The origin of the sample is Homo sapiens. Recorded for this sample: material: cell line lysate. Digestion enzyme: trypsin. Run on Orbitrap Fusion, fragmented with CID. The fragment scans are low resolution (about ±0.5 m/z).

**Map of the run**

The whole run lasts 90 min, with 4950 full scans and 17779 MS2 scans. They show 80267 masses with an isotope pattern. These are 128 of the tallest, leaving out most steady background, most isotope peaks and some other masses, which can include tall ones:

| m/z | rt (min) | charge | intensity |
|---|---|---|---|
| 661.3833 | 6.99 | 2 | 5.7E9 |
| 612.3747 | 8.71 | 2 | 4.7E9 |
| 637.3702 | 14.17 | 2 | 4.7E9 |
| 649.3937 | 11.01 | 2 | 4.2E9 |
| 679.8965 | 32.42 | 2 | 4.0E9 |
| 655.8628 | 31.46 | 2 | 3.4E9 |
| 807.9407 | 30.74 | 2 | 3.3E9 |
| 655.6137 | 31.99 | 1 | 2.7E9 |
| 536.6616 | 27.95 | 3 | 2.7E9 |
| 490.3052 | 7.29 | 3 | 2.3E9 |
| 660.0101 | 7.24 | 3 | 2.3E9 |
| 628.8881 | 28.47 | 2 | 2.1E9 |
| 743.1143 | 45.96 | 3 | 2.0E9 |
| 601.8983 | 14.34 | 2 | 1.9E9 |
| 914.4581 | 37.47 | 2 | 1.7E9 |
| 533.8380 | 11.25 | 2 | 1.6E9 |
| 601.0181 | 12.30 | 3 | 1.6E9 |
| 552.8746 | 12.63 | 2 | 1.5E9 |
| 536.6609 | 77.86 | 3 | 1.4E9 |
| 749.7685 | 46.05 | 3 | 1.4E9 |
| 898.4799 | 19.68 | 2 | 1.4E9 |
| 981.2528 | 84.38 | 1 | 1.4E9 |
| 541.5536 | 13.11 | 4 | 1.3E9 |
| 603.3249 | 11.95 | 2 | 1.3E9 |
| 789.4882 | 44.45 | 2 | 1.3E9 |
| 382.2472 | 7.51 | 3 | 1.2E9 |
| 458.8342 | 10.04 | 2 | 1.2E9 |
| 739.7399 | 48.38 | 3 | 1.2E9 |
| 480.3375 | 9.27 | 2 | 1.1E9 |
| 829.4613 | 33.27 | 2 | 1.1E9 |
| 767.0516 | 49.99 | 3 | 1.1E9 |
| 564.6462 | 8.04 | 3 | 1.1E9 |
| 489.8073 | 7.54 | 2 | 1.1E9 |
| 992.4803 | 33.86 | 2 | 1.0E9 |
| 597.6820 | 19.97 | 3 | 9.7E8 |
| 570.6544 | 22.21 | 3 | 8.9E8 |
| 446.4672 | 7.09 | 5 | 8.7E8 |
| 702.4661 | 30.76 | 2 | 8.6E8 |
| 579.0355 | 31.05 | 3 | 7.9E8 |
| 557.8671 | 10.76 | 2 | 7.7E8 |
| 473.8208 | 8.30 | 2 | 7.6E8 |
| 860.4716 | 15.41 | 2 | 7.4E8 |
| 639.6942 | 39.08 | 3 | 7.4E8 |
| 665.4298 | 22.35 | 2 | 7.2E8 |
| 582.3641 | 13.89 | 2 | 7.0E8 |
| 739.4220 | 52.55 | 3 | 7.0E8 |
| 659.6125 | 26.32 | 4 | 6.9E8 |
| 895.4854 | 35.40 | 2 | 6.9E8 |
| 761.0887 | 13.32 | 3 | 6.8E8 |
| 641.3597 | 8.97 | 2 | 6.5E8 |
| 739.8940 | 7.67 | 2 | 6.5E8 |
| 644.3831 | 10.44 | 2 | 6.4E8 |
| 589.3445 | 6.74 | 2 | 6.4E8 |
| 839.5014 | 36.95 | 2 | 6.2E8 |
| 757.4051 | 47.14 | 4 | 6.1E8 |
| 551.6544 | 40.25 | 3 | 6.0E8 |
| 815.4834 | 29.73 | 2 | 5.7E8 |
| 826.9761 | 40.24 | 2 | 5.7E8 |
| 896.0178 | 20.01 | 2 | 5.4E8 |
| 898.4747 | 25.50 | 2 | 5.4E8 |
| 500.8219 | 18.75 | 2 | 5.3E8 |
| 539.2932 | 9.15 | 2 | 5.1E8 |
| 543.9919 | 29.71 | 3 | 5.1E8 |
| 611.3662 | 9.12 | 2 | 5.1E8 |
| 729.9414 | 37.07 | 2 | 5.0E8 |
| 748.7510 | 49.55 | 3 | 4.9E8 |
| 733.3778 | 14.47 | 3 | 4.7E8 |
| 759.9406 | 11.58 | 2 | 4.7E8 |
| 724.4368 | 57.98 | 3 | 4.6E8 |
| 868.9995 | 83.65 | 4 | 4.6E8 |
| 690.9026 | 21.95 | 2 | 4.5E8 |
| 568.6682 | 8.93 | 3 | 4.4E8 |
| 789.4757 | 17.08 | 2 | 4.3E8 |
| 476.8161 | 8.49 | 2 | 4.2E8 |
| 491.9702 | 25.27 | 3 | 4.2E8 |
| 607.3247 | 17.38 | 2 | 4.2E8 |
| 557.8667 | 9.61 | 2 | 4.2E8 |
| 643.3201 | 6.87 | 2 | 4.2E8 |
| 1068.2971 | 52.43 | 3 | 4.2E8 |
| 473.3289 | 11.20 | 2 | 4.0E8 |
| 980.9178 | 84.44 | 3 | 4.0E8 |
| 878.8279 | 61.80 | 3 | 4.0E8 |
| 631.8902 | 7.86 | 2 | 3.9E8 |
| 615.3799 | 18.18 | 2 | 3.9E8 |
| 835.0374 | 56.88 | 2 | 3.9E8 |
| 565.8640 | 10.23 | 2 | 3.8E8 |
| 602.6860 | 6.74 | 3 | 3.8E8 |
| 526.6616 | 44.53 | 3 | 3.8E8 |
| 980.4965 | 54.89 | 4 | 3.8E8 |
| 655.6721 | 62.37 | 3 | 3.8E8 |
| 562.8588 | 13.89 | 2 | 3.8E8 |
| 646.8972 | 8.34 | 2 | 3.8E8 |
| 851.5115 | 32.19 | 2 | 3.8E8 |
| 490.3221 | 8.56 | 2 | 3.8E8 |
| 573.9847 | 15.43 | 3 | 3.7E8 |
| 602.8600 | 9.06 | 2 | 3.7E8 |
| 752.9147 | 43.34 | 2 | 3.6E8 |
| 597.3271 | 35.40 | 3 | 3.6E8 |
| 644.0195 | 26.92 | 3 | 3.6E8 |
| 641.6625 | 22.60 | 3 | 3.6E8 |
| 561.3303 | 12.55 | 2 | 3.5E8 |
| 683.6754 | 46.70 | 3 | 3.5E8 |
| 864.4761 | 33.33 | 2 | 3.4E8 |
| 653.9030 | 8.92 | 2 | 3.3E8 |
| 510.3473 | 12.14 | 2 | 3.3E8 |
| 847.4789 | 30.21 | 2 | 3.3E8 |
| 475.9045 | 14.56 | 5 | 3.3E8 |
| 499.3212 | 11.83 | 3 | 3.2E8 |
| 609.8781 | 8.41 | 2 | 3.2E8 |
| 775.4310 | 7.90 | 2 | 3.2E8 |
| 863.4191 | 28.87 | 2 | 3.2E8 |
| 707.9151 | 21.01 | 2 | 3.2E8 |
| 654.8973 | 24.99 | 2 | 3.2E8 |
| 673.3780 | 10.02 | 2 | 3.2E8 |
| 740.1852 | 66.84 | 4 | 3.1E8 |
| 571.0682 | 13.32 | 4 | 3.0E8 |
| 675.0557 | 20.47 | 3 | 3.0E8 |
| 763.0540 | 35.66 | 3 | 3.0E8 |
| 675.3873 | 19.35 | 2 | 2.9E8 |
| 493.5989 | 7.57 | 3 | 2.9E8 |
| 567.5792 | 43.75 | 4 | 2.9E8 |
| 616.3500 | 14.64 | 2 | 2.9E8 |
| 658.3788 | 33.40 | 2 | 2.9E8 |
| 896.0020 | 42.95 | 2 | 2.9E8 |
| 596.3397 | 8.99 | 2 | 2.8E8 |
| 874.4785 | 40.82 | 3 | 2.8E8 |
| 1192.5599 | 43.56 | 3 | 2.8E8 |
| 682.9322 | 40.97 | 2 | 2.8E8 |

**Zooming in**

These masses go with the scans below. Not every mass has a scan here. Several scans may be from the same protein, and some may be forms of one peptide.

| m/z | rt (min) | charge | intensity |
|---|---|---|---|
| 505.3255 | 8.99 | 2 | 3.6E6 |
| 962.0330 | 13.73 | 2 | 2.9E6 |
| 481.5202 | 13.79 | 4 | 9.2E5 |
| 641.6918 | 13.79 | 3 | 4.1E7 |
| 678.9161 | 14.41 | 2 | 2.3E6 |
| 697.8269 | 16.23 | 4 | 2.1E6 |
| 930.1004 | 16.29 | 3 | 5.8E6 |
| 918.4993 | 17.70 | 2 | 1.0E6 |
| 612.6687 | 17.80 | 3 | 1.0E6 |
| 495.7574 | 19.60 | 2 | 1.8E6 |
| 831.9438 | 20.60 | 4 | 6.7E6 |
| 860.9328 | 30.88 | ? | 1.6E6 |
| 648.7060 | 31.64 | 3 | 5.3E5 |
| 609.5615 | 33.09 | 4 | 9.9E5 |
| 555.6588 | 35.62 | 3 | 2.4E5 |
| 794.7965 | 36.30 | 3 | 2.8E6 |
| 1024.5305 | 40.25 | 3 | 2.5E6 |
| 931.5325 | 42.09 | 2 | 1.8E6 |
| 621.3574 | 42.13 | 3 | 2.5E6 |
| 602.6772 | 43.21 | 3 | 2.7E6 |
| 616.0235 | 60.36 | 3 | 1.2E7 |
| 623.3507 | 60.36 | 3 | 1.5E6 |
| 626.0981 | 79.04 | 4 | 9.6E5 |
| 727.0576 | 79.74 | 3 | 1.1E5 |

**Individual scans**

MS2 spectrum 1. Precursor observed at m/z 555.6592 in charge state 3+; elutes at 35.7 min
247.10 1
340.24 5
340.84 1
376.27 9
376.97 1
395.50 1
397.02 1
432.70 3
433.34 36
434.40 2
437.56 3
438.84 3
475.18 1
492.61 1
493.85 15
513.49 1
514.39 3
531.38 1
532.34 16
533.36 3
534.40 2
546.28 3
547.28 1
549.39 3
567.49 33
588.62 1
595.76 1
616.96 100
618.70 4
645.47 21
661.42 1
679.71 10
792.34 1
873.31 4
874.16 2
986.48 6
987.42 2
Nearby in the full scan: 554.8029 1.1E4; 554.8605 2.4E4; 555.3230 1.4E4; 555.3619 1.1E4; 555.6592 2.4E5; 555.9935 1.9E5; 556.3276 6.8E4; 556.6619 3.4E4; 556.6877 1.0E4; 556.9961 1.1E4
Matches:
1. (+229.16)-N(+0.98)SLGGDVLFVGK(+229.16) (0.70)
Fragment assignments:
- y4^2+, 340.24
- y1, 376.27
- y2, 433.34
- y2 iso1, 434.40
- b8^2+, 493.85
- y3-H2O, 514.39
- y3 or y8^2+, 532.34
- b9^2+, 567.49
- b10^2+, 616.96
- b11^2+, 645.47
- y4, 679.71
- b7, 873.31
- b7 iso1, 874.16
- b8, 986.48
- b8 iso1, 987.42

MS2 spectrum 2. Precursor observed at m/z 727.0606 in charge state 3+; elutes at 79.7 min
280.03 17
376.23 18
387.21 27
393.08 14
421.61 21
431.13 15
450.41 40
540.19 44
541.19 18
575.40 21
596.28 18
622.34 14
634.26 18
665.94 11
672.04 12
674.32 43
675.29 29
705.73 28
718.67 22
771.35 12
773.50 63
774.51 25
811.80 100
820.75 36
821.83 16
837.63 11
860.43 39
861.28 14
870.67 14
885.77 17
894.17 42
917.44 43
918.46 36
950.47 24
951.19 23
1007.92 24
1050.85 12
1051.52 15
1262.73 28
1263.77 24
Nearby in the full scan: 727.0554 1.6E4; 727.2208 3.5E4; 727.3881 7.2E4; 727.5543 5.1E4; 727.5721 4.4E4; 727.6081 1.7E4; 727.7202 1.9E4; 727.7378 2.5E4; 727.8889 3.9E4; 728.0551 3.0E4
Matches:
1. (+229.16)-LMTVVSGPDPVNTVFLNF (0.99)
Fragment assignments:
- y2, 280.03
- b5^2+, 387.21
- y3, 393.08
- y4, 540.19
- y4 iso1, 541.19
- b3, 575.40
- y5-NH3, 622.34
- b4, 674.32
- b13^2+, 771.35
- b5, 773.50
- b5 iso1, 774.51
- b14^2+, 820.75
- b6, 860.43
- b6 iso1, 861.28
- b15^2+, 894.17
- b7, 917.44
- b16^2+, 950.47
- b17^2+, 1007.92

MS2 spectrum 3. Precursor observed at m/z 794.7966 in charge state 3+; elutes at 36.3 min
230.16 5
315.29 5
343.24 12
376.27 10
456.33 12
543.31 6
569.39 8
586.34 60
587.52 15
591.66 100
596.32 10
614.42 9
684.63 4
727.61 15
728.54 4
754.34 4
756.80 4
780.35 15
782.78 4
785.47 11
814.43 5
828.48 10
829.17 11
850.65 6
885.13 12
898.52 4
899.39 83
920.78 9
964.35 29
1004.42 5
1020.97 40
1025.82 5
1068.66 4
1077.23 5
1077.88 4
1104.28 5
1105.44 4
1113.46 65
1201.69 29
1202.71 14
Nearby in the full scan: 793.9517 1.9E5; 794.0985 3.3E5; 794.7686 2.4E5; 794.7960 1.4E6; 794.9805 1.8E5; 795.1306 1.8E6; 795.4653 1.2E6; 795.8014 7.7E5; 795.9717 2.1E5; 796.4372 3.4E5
Matches:
1. (+229.16)-IISALSGGSADLGGPRDPLK(+229.16) (0.99)
Fragment assignments:
- a1, 315.29
- b1, 343.24
- y1, 376.27
- b2, 456.33
- b3, 543.31
- y3-NH3, 569.39
- y3, 586.34
- y3 iso1, 587.52
- y9^2+, 591.66
- b4-H2O, 596.32
- b4, 614.42
- y11^2+, 684.63
- b5, 727.61
- b5 iso1, 728.54
- b15-H2O^2+, 754.34
- b6, 814.43
- y15^2+, 828.48
- y16^2+, 885.13
- b17^2+, 899.39
- y17^2+, 920.78
- y18^2+, 964.35
- y19^2+, 1020.97
- b11, 1201.69
- b11 iso1, 1202.71

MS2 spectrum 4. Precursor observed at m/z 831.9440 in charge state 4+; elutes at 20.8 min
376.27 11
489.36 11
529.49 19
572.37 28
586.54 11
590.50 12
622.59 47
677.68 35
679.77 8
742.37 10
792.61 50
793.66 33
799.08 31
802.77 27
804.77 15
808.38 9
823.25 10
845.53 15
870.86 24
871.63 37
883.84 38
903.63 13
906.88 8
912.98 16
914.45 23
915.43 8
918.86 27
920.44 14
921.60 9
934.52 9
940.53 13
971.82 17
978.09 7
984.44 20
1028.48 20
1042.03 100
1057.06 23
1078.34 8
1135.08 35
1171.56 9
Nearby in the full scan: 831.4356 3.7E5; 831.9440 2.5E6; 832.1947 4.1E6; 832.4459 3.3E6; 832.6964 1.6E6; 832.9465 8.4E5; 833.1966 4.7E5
Matches:
1. (+229.16)-NIDGIGDQEVIK(+229.16)PEN(+0.98)GEHQDSTLK(+229.16) (0.98)
Fragment assignments:
- y1, 376.27
- y2, 489.36
- y7^2+, 529.49
- b3, 572.37
- b9^2+, 586.54
- y3, 590.50
- y9^2+, 622.59
- y4, 677.68
- y10^2+ or y14-H2O^3+, 679.77
- b5, 742.37
- y5, 792.61
- y5 iso1, 793.66
- b18^3+, 802.77
- y17^3+, 804.77
- b12^2+, 870.86
- b20^3+, 883.84
- b7, 914.45
- b7 iso1, 915.43
- y6, 920.44
- y6 iso1, 921.60
- y13^2+, 971.82
- b14^2+, 984.44
- y14^2+, 1028.48
- b15^2+, 1042.03
- b17^2+, 1135.08
- b9, 1171.56

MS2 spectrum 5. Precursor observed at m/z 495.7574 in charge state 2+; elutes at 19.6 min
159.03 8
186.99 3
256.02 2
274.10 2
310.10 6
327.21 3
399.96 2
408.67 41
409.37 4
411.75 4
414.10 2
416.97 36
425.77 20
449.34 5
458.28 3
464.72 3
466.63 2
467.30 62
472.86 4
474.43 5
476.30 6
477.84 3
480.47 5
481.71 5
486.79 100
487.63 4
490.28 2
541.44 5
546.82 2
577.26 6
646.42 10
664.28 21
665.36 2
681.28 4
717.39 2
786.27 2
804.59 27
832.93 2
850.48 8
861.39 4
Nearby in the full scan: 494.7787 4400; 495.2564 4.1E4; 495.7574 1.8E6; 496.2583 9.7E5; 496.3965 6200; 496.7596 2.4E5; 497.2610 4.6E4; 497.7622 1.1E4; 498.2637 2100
Matches: unknown

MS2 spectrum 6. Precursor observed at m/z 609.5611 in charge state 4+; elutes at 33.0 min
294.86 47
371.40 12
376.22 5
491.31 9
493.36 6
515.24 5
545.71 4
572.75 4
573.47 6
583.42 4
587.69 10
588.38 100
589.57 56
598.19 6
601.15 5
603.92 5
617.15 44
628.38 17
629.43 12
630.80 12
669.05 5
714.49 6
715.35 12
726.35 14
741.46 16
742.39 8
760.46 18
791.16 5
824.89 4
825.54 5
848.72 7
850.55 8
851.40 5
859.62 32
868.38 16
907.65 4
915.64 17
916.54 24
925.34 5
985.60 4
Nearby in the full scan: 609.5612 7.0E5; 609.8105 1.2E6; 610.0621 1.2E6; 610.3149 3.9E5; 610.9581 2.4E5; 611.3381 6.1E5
Matches:
1. (+229.16)-GDILLDENC(+57.02)C(+57.02)VESLPDK(+229.16) (0.99)
Fragment assignments:
- y3^2+, 294.86
- b5^2+, 371.40
- y1, 376.22
- y2, 491.31
- b3, 515.24
- y3, 588.38
- b4, 628.38
- b9^2+, 630.80
- y9^2+, 669.05
- b5, 741.46
- b5 iso1, 742.39
- b13^2+, 868.38
- b14-H2O^2+, 915.64
- b7, 985.60

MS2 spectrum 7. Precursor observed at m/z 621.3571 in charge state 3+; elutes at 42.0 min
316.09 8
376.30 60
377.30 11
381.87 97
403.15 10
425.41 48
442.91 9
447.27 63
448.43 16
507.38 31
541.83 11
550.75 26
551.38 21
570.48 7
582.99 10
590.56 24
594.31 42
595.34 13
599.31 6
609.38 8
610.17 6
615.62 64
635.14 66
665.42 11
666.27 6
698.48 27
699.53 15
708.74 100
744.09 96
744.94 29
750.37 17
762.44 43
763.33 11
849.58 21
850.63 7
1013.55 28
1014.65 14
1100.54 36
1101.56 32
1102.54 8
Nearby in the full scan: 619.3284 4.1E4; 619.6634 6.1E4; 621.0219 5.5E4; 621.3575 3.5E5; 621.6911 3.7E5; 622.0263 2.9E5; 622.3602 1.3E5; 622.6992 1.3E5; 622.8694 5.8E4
Matches:
1. (+229.16)-NILQWESPAFAK(+229.16) (0.99)
Fragment assignments:
- a1, 316.09
- y1, 376.30
- y1 iso1, 377.30
- y5^2+, 381.87
- y6^2+, 425.41
- b5^2+, 442.91
- y2, 447.27
- y2 iso1, 448.43
- b6^2+, 507.38
- b7-H2O^2+, 541.83
- b7^2+, 550.75
- b3, 570.48
- y8^2+, 582.99
- b8-H2O^2+, 590.56
- y3, 594.31
- y3 iso1, 595.34
- b8^2+, 599.31
- precursor-H2O^3+, 615.62
- b9^2+, 635.14
- y4, 665.42
- y4 iso1, 666.27
- b4, 698.48
- b4 iso1, 699.53
- b10^2+, 708.74
- b11^2+, 744.09
- y5, 762.44
- y5 iso1, 763.33
- y6, 849.58
- y6 iso1, 850.63
- b6, 1013.55
- b6 iso1, 1014.65
- b7, 1100.54

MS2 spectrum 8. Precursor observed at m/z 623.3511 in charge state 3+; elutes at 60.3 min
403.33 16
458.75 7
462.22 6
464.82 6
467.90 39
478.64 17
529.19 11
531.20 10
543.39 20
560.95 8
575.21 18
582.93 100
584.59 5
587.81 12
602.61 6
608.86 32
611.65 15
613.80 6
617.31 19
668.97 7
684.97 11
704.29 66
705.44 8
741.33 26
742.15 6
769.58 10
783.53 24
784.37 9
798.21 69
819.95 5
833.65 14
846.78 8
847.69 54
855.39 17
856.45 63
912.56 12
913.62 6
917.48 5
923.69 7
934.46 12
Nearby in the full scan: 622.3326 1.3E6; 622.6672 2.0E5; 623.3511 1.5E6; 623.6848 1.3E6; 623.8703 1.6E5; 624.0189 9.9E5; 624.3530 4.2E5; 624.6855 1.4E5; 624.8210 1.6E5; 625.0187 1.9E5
Matches:
1. (+229.16)-TMLETEEGILLLVR + a sodium ion in place of a proton (+21.982 Da) (site open) (0.90)
Fragment assignments:
- b5^2+, 403.33
- b2, 462.22
- y8^2+, 467.90
- b7^2+, 543.39
- b3, 575.21
- y10^2+, 582.93
- precursor-H2O^3+, 617.31
- b10^2+, 684.97
- b4 or y12^2+, 704.29
- b11^2+, 741.33
- y13^2+, 769.58
- y7, 783.53
- y7 iso1, 784.37
- b12^2+, 798.21
- b13^2+, 847.69
- y8 or b6, 934.46

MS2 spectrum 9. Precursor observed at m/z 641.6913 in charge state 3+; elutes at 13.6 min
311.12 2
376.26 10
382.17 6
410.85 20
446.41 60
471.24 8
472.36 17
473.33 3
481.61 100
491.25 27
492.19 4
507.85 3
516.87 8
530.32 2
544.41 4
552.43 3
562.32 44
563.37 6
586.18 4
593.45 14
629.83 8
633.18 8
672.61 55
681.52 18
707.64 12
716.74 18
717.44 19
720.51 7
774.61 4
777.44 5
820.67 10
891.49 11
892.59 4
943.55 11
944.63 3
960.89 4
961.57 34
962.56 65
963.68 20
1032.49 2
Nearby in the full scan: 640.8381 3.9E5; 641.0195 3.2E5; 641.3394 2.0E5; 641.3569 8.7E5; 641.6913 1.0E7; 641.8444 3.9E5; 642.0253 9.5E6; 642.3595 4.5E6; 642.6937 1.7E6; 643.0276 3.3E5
Matches:
1. (+229.16)-SGVAYIAAPSGSAADK(+229.16) (0.99)
Fragment assignments:
- y1, 376.26
- b6^2+, 410.85
- b7^2+, 446.41
- y8-H2O^2+, 472.36
- y8^2+ or b8^2+, 481.61
- y2, 491.25
- y2 iso1, 492.19
- y9-H2O^2+, 507.85
- y9^2+, 516.87
- b9^2+, 530.32
- y10^2+, 552.43
- y3, 562.32
- y3 iso1, 563.37
- b11-H2O^2+, 593.45
- y4, 633.18
- b13-H2O^2+, 672.61
- b13^2+ or y12-H2O^2+, 681.52
- b5 or b14-H2O^2+, 707.64
- b14^2+ or y13-H2O^2+, 716.74
- y5, 720.51
- b15^2+, 774.61
- y6, 777.44
- b6, 820.67
- b7, 891.49
- b7 iso1, 892.59
- y8-H2O, 943.55
- y8-H2O iso1, 944.63
- y8, 961.57
- b8, 962.56
- b8 iso1, 963.68
- y9, 1032.49

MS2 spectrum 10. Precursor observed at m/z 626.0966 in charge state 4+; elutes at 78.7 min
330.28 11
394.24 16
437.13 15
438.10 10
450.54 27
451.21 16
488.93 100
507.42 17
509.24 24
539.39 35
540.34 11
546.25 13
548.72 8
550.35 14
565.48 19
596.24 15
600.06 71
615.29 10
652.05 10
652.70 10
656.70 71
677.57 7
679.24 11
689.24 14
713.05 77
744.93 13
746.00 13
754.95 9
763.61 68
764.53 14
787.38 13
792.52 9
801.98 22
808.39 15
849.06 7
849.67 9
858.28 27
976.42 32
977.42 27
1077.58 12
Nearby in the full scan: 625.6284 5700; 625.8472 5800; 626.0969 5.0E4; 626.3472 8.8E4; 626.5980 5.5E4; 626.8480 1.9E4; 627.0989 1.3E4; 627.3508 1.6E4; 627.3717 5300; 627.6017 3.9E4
Matches:
1. (+229.16)-VGC(+57.02)LQLINALITPAEELDFR (0.99)
Fragment assignments:
- b4^2+, 330.28
- y3, 437.13
- y8^2+, 488.93
- b7^2+, 507.42
- y9^2+, 539.39
- b3, 546.25
- y4, 550.35
- y10^2+, 596.24
- b9^2+, 600.06
- b10^2+, 656.70
- y5, 679.24
- b11^2+, 713.05
- y13^2+, 744.93
- b12^2+, 763.61
- b5, 787.38
- y14-H2O^2+, 792.52
- y6, 808.39
- y15-H2O^2+, 849.06
- y15^2+, 858.28
- y8, 976.42
- y9, 1077.58

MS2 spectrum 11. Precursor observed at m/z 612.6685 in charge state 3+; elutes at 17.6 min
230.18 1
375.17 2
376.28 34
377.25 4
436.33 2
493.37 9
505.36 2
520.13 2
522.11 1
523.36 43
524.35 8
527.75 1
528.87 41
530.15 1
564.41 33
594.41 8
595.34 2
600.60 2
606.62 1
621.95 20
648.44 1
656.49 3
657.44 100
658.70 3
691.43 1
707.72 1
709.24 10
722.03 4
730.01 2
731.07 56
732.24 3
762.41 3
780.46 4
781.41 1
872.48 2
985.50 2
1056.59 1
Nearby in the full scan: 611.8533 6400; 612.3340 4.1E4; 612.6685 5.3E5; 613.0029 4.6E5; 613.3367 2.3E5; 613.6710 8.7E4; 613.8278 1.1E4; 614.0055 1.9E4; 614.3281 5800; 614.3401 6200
Matches:
1. (+229.16)-QQEQELAADAFK(+229.16) (0.99)
Fragment assignments:
- y1, 376.28
- y1 iso1, 377.25
- b6^2+, 493.37
- y2-H2O, 505.36
- y2, 523.36
- y2 iso1, 524.35
- b7^2+, 528.87
- b8^2+, 564.41
- y3, 594.41
- y3 iso1, 595.34
- b9^2+, 621.95
- b10^2+, 657.44
- y4, 709.24
- b11-H2O^2+, 722.03
- b11^2+, 731.07
- y5-H2O, 762.41
- y5, 780.46
- y5 iso1, 781.41
- b5, 872.48
- b6, 985.50
- b7, 1056.59

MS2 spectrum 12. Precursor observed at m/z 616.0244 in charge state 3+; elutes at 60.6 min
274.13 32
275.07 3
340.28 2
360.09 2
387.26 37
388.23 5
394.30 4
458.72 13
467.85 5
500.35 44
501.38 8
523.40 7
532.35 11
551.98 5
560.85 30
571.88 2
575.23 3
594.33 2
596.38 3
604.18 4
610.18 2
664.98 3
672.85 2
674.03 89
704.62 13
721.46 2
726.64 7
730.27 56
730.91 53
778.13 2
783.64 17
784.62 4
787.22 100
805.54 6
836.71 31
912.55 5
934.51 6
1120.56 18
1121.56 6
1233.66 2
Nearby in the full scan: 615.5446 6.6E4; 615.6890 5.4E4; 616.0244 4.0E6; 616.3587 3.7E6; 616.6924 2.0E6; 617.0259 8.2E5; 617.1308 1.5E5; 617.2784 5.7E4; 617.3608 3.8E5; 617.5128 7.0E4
Relative to scan 8, this peptide measures about 21.98 Da lighter. Recurring here: scan 8's b3 and y7. Shifted by that mass, divided by the ion's charge: scan 8's b7^2+ to 532.35, b10^2+ to 674.03, b11^2+ to 730.27, b12^2+ to 787.22, b13^2+ to 836.71.
Matches:
1. (+229.16)-TMLETEEGILLLVR (0.99)
Fragment assignments:
- y2, 274.13
- y3, 387.26
- y3 iso1, 388.23
- y4, 500.35
- y4 iso1, 501.38
- b7-H2O^2+, 523.40
- b7^2+, 532.35
- b8-H2O^2+, 551.98
- b8^2+, 560.85
- y10^2+, 571.88
- b3, 575.23
- y5-NH3, 596.38
- precursor-H2O^3+, 610.18
- b10-H2O^2+, 664.98
- b10^2+, 674.03
- b4, 704.62
- b11-H2O^2+, 721.46
- y6, 726.64
- b11^2+, 730.27
- b12-H2O^2+, 778.13
- y7, 783.64
- y7 iso1, 784.62
- b12^2+, 787.22
- b5, 805.54
- b13^2+, 836.71
- y8, 912.55
- b6, 934.51
- b8, 1120.56
- b8 iso1, 1121.56
- b9, 1233.66

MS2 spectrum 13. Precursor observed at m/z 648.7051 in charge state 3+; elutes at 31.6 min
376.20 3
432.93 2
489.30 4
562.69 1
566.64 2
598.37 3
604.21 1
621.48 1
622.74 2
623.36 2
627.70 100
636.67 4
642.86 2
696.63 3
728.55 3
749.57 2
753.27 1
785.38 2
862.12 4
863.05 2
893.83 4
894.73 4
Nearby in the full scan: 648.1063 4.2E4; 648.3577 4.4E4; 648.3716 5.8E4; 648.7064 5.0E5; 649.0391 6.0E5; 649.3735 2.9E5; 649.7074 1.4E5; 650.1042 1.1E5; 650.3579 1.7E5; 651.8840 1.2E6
Matches:
1. (+229.16)-YGREEM(+15.99)LALFLK(+229.16) (0.90)
Fragment assignments:
- y1, 376.20
- b5^2+, 432.93
- y2, 489.30
- b8^2+, 598.37
- y3, 636.67
- b10^2+, 728.55

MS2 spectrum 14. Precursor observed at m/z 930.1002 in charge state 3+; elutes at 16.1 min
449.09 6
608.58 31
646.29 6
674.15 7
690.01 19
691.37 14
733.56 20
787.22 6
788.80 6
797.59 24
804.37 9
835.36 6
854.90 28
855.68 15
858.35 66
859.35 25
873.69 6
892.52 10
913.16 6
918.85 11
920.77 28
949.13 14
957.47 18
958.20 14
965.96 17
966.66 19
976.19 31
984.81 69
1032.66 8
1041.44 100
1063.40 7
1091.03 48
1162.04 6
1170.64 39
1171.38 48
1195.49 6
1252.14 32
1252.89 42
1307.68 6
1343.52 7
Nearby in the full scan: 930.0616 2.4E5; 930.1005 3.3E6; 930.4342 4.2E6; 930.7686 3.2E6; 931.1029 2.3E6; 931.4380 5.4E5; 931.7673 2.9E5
Matches:
1. NGNYC(+57.02)VLQMDQSYK(+229.16)PDENEVR (0.99)
Fragment assignments:
- b4, 449.09
- y8^2+, 608.58
- y5, 646.29
- y9^2+, 690.01
- b6-NH3, 691.37
- y10^2+, 733.56
- b13^2+, 787.22
- y11^2+, 797.59
- b7-NH3, 804.37
- y18^3+, 835.36
- y12^2+, 854.90
- y7, 858.35
- y7 iso1, 859.35
- y20^3+, 892.52
- y13^2+, 920.77
- b14^2+, 965.96
- y14^2+, 984.81
- y15^2+, 1041.44
- y16^2+, 1091.03
- y17^2+, 1170.64
- b10, 1195.49
- y18^2+, 1252.14
- b20^2+, 1307.68

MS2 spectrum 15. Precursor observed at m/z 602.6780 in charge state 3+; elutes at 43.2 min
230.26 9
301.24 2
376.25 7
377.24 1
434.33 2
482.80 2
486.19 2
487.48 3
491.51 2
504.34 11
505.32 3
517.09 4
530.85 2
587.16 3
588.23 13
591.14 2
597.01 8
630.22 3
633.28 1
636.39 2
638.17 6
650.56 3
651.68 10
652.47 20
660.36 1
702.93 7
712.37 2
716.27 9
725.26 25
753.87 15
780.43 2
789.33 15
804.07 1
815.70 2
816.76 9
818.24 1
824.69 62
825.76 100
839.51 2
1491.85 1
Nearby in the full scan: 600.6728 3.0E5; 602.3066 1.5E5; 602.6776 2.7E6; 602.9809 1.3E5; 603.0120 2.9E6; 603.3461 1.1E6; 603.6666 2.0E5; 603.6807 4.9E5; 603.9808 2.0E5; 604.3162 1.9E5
Matches:
1. (+229.16)-ATFYLNVLEQK(+229.16) and a sodium ion in place of a proton (+21.982 Da), position not fixed by the fragments (0.90)
Fragment assignments:
- b1, 301.24
- y1, 376.25
- y1 iso1, 377.24
- y5^2+, 434.33
- y2-NH3, 487.48
- y6^2+, 491.51
- y2, 504.34
- y2 iso1, 505.32
- precursor-H2O^3+, 597.01
- b9^2+, 651.68
- y9^2+, 702.93
- b4, 712.37
- b10^2+, 716.27
- y10^2+, 753.87
- b5, 825.76

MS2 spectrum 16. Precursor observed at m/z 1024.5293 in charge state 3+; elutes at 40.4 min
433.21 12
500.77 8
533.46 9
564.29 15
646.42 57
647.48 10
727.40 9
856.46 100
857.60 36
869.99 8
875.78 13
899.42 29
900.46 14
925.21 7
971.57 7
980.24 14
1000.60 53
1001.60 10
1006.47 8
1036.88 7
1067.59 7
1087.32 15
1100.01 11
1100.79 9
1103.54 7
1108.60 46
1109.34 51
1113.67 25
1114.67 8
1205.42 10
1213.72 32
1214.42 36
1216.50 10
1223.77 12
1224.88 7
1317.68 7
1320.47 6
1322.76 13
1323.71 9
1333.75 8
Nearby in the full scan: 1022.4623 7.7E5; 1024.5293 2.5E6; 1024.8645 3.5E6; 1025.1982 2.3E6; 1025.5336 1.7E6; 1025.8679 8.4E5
Matches:
1. (+229.16)-SDTIPIPNGVVTNNSGYITN(+0.98)GYMGK(+229.16) (0.95)
Fragment assignments:
- y2, 433.21
- y7^2+, 500.77
- b3, 533.46
- y3, 564.29
- b4, 646.42
- b4 iso1, 647.48
- y4, 727.40
- b6, 856.46
- b6 iso1, 857.60
- b15^2+, 869.99
- y14^2+, 875.78
- y6, 899.42
- y6 iso1, 900.46
- y15^2+, 925.21
- b17^2+, 980.24
- y7, 1000.60
- y7 iso1, 1001.60
- b18^2+, 1036.88
- b8, 1067.59
- b19^2+, 1087.32
- y19^2+, 1108.60
- y8, 1113.67
- y8 iso1, 1114.67
- y21^2+, 1213.72
- b10, 1223.77
- b10 iso1, 1224.88
- b11, 1322.76
- b11 iso1, 1323.71
- y10, 1333.75

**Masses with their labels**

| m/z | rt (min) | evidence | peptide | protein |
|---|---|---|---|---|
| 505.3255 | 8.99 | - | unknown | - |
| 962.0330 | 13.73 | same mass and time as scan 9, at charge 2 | (+229.16)-SGVAYIAAPSGSAADK(+229.16) | ATIC |
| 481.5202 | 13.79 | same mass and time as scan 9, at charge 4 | (+229.16)-SGVAYIAAPSGSAADK(+229.16) | ATIC |
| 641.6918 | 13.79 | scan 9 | (+229.16)-SGVAYIAAPSGSAADK(+229.16) | ATIC |
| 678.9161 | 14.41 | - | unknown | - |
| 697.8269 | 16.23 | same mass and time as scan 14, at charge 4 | NGNYC(+57.02)VLQMDQSYK(+229.16)PDENEVR | ATIC |
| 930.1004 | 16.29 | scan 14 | NGNYC(+57.02)VLQMDQSYK(+229.16)PDENEVR | ATIC |
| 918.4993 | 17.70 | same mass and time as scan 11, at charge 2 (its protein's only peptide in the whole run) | (+229.16)-QQEQELAADAFK(+229.16) | PRKCSH (rests on one peptide) |
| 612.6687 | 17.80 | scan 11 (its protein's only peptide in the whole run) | (+229.16)-QQEQELAADAFK(+229.16) | PRKCSH (rests on one peptide) |
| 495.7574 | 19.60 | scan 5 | unknown | - |
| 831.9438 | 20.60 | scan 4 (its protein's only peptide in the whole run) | (+229.16)-NIDGIGDQEVIK(+229.16)PEN(+0.98)GEHQDSTLK(+229.16) | UBR7 (rests on one peptide) |
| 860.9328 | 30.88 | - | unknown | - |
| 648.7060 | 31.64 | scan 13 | (+229.16)-YGREEM(+15.99)LALFLK(+229.16) | GIGYF2 |
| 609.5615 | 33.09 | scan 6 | (+229.16)-GDILLDENC(+57.02)C(+57.02)VESLPDK(+229.16) | SWAP70 |
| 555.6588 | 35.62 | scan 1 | (+229.16)-N(+0.98)SLGGDVLFVGK(+229.16) (uncertain) | XRN2, if the peptide is right |
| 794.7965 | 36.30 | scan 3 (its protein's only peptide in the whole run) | (+229.16)-IISALSGGSADLGGPRDPLK(+229.16) | NBAS (rests on one peptide) |
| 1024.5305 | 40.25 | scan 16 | (+229.16)-SDTIPIPNGVVTNNSGYITN(+0.98)GYMGK(+229.16) | NUFIP2 |
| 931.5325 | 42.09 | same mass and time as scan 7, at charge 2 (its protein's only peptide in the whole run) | (+229.16)-NILQWESPAFAK(+229.16) | IL10RB (rests on one peptide) |
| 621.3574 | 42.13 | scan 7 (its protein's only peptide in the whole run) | (+229.16)-NILQWESPAFAK(+229.16) | IL10RB (rests on one peptide) |
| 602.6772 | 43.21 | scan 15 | (+229.16)-ATFYLNVLEQK(+229.16) and a sodium ion in place of a proton (+21.982 Da), position not fixed by the fragments | COPG1 |
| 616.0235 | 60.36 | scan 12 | (+229.16)-TMLETEEGILLLVR | DIAPH1 |
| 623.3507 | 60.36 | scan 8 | (+229.16)-TMLETEEGILLLVR, carrying a sodium ion in place of a proton (+21.982 Da) at an undetermined site | DIAPH1 |
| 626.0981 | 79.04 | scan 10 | (+229.16)-VGC(+57.02)LQLINALITPAEELDFR | DIAPH1 |
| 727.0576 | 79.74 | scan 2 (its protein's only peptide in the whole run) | (+229.16)-LMTVVSGPDPVNTVFLNF | PLCB3 (rests on one peptide) |

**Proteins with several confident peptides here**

- Scans 8, 10 and 12: 2 peptides of Protein diaphanous homolog 1 (DIAPH1, O60610). These scans cover residues 233-246 and 312-331 of its 1272 residues.
- Scans 9 and 14: 2 peptides of Bifunctional purine biosynthesis protein ATIC (ATIC, P31939). These scans cover residues 359-379 and 554-569 of its 592 residues.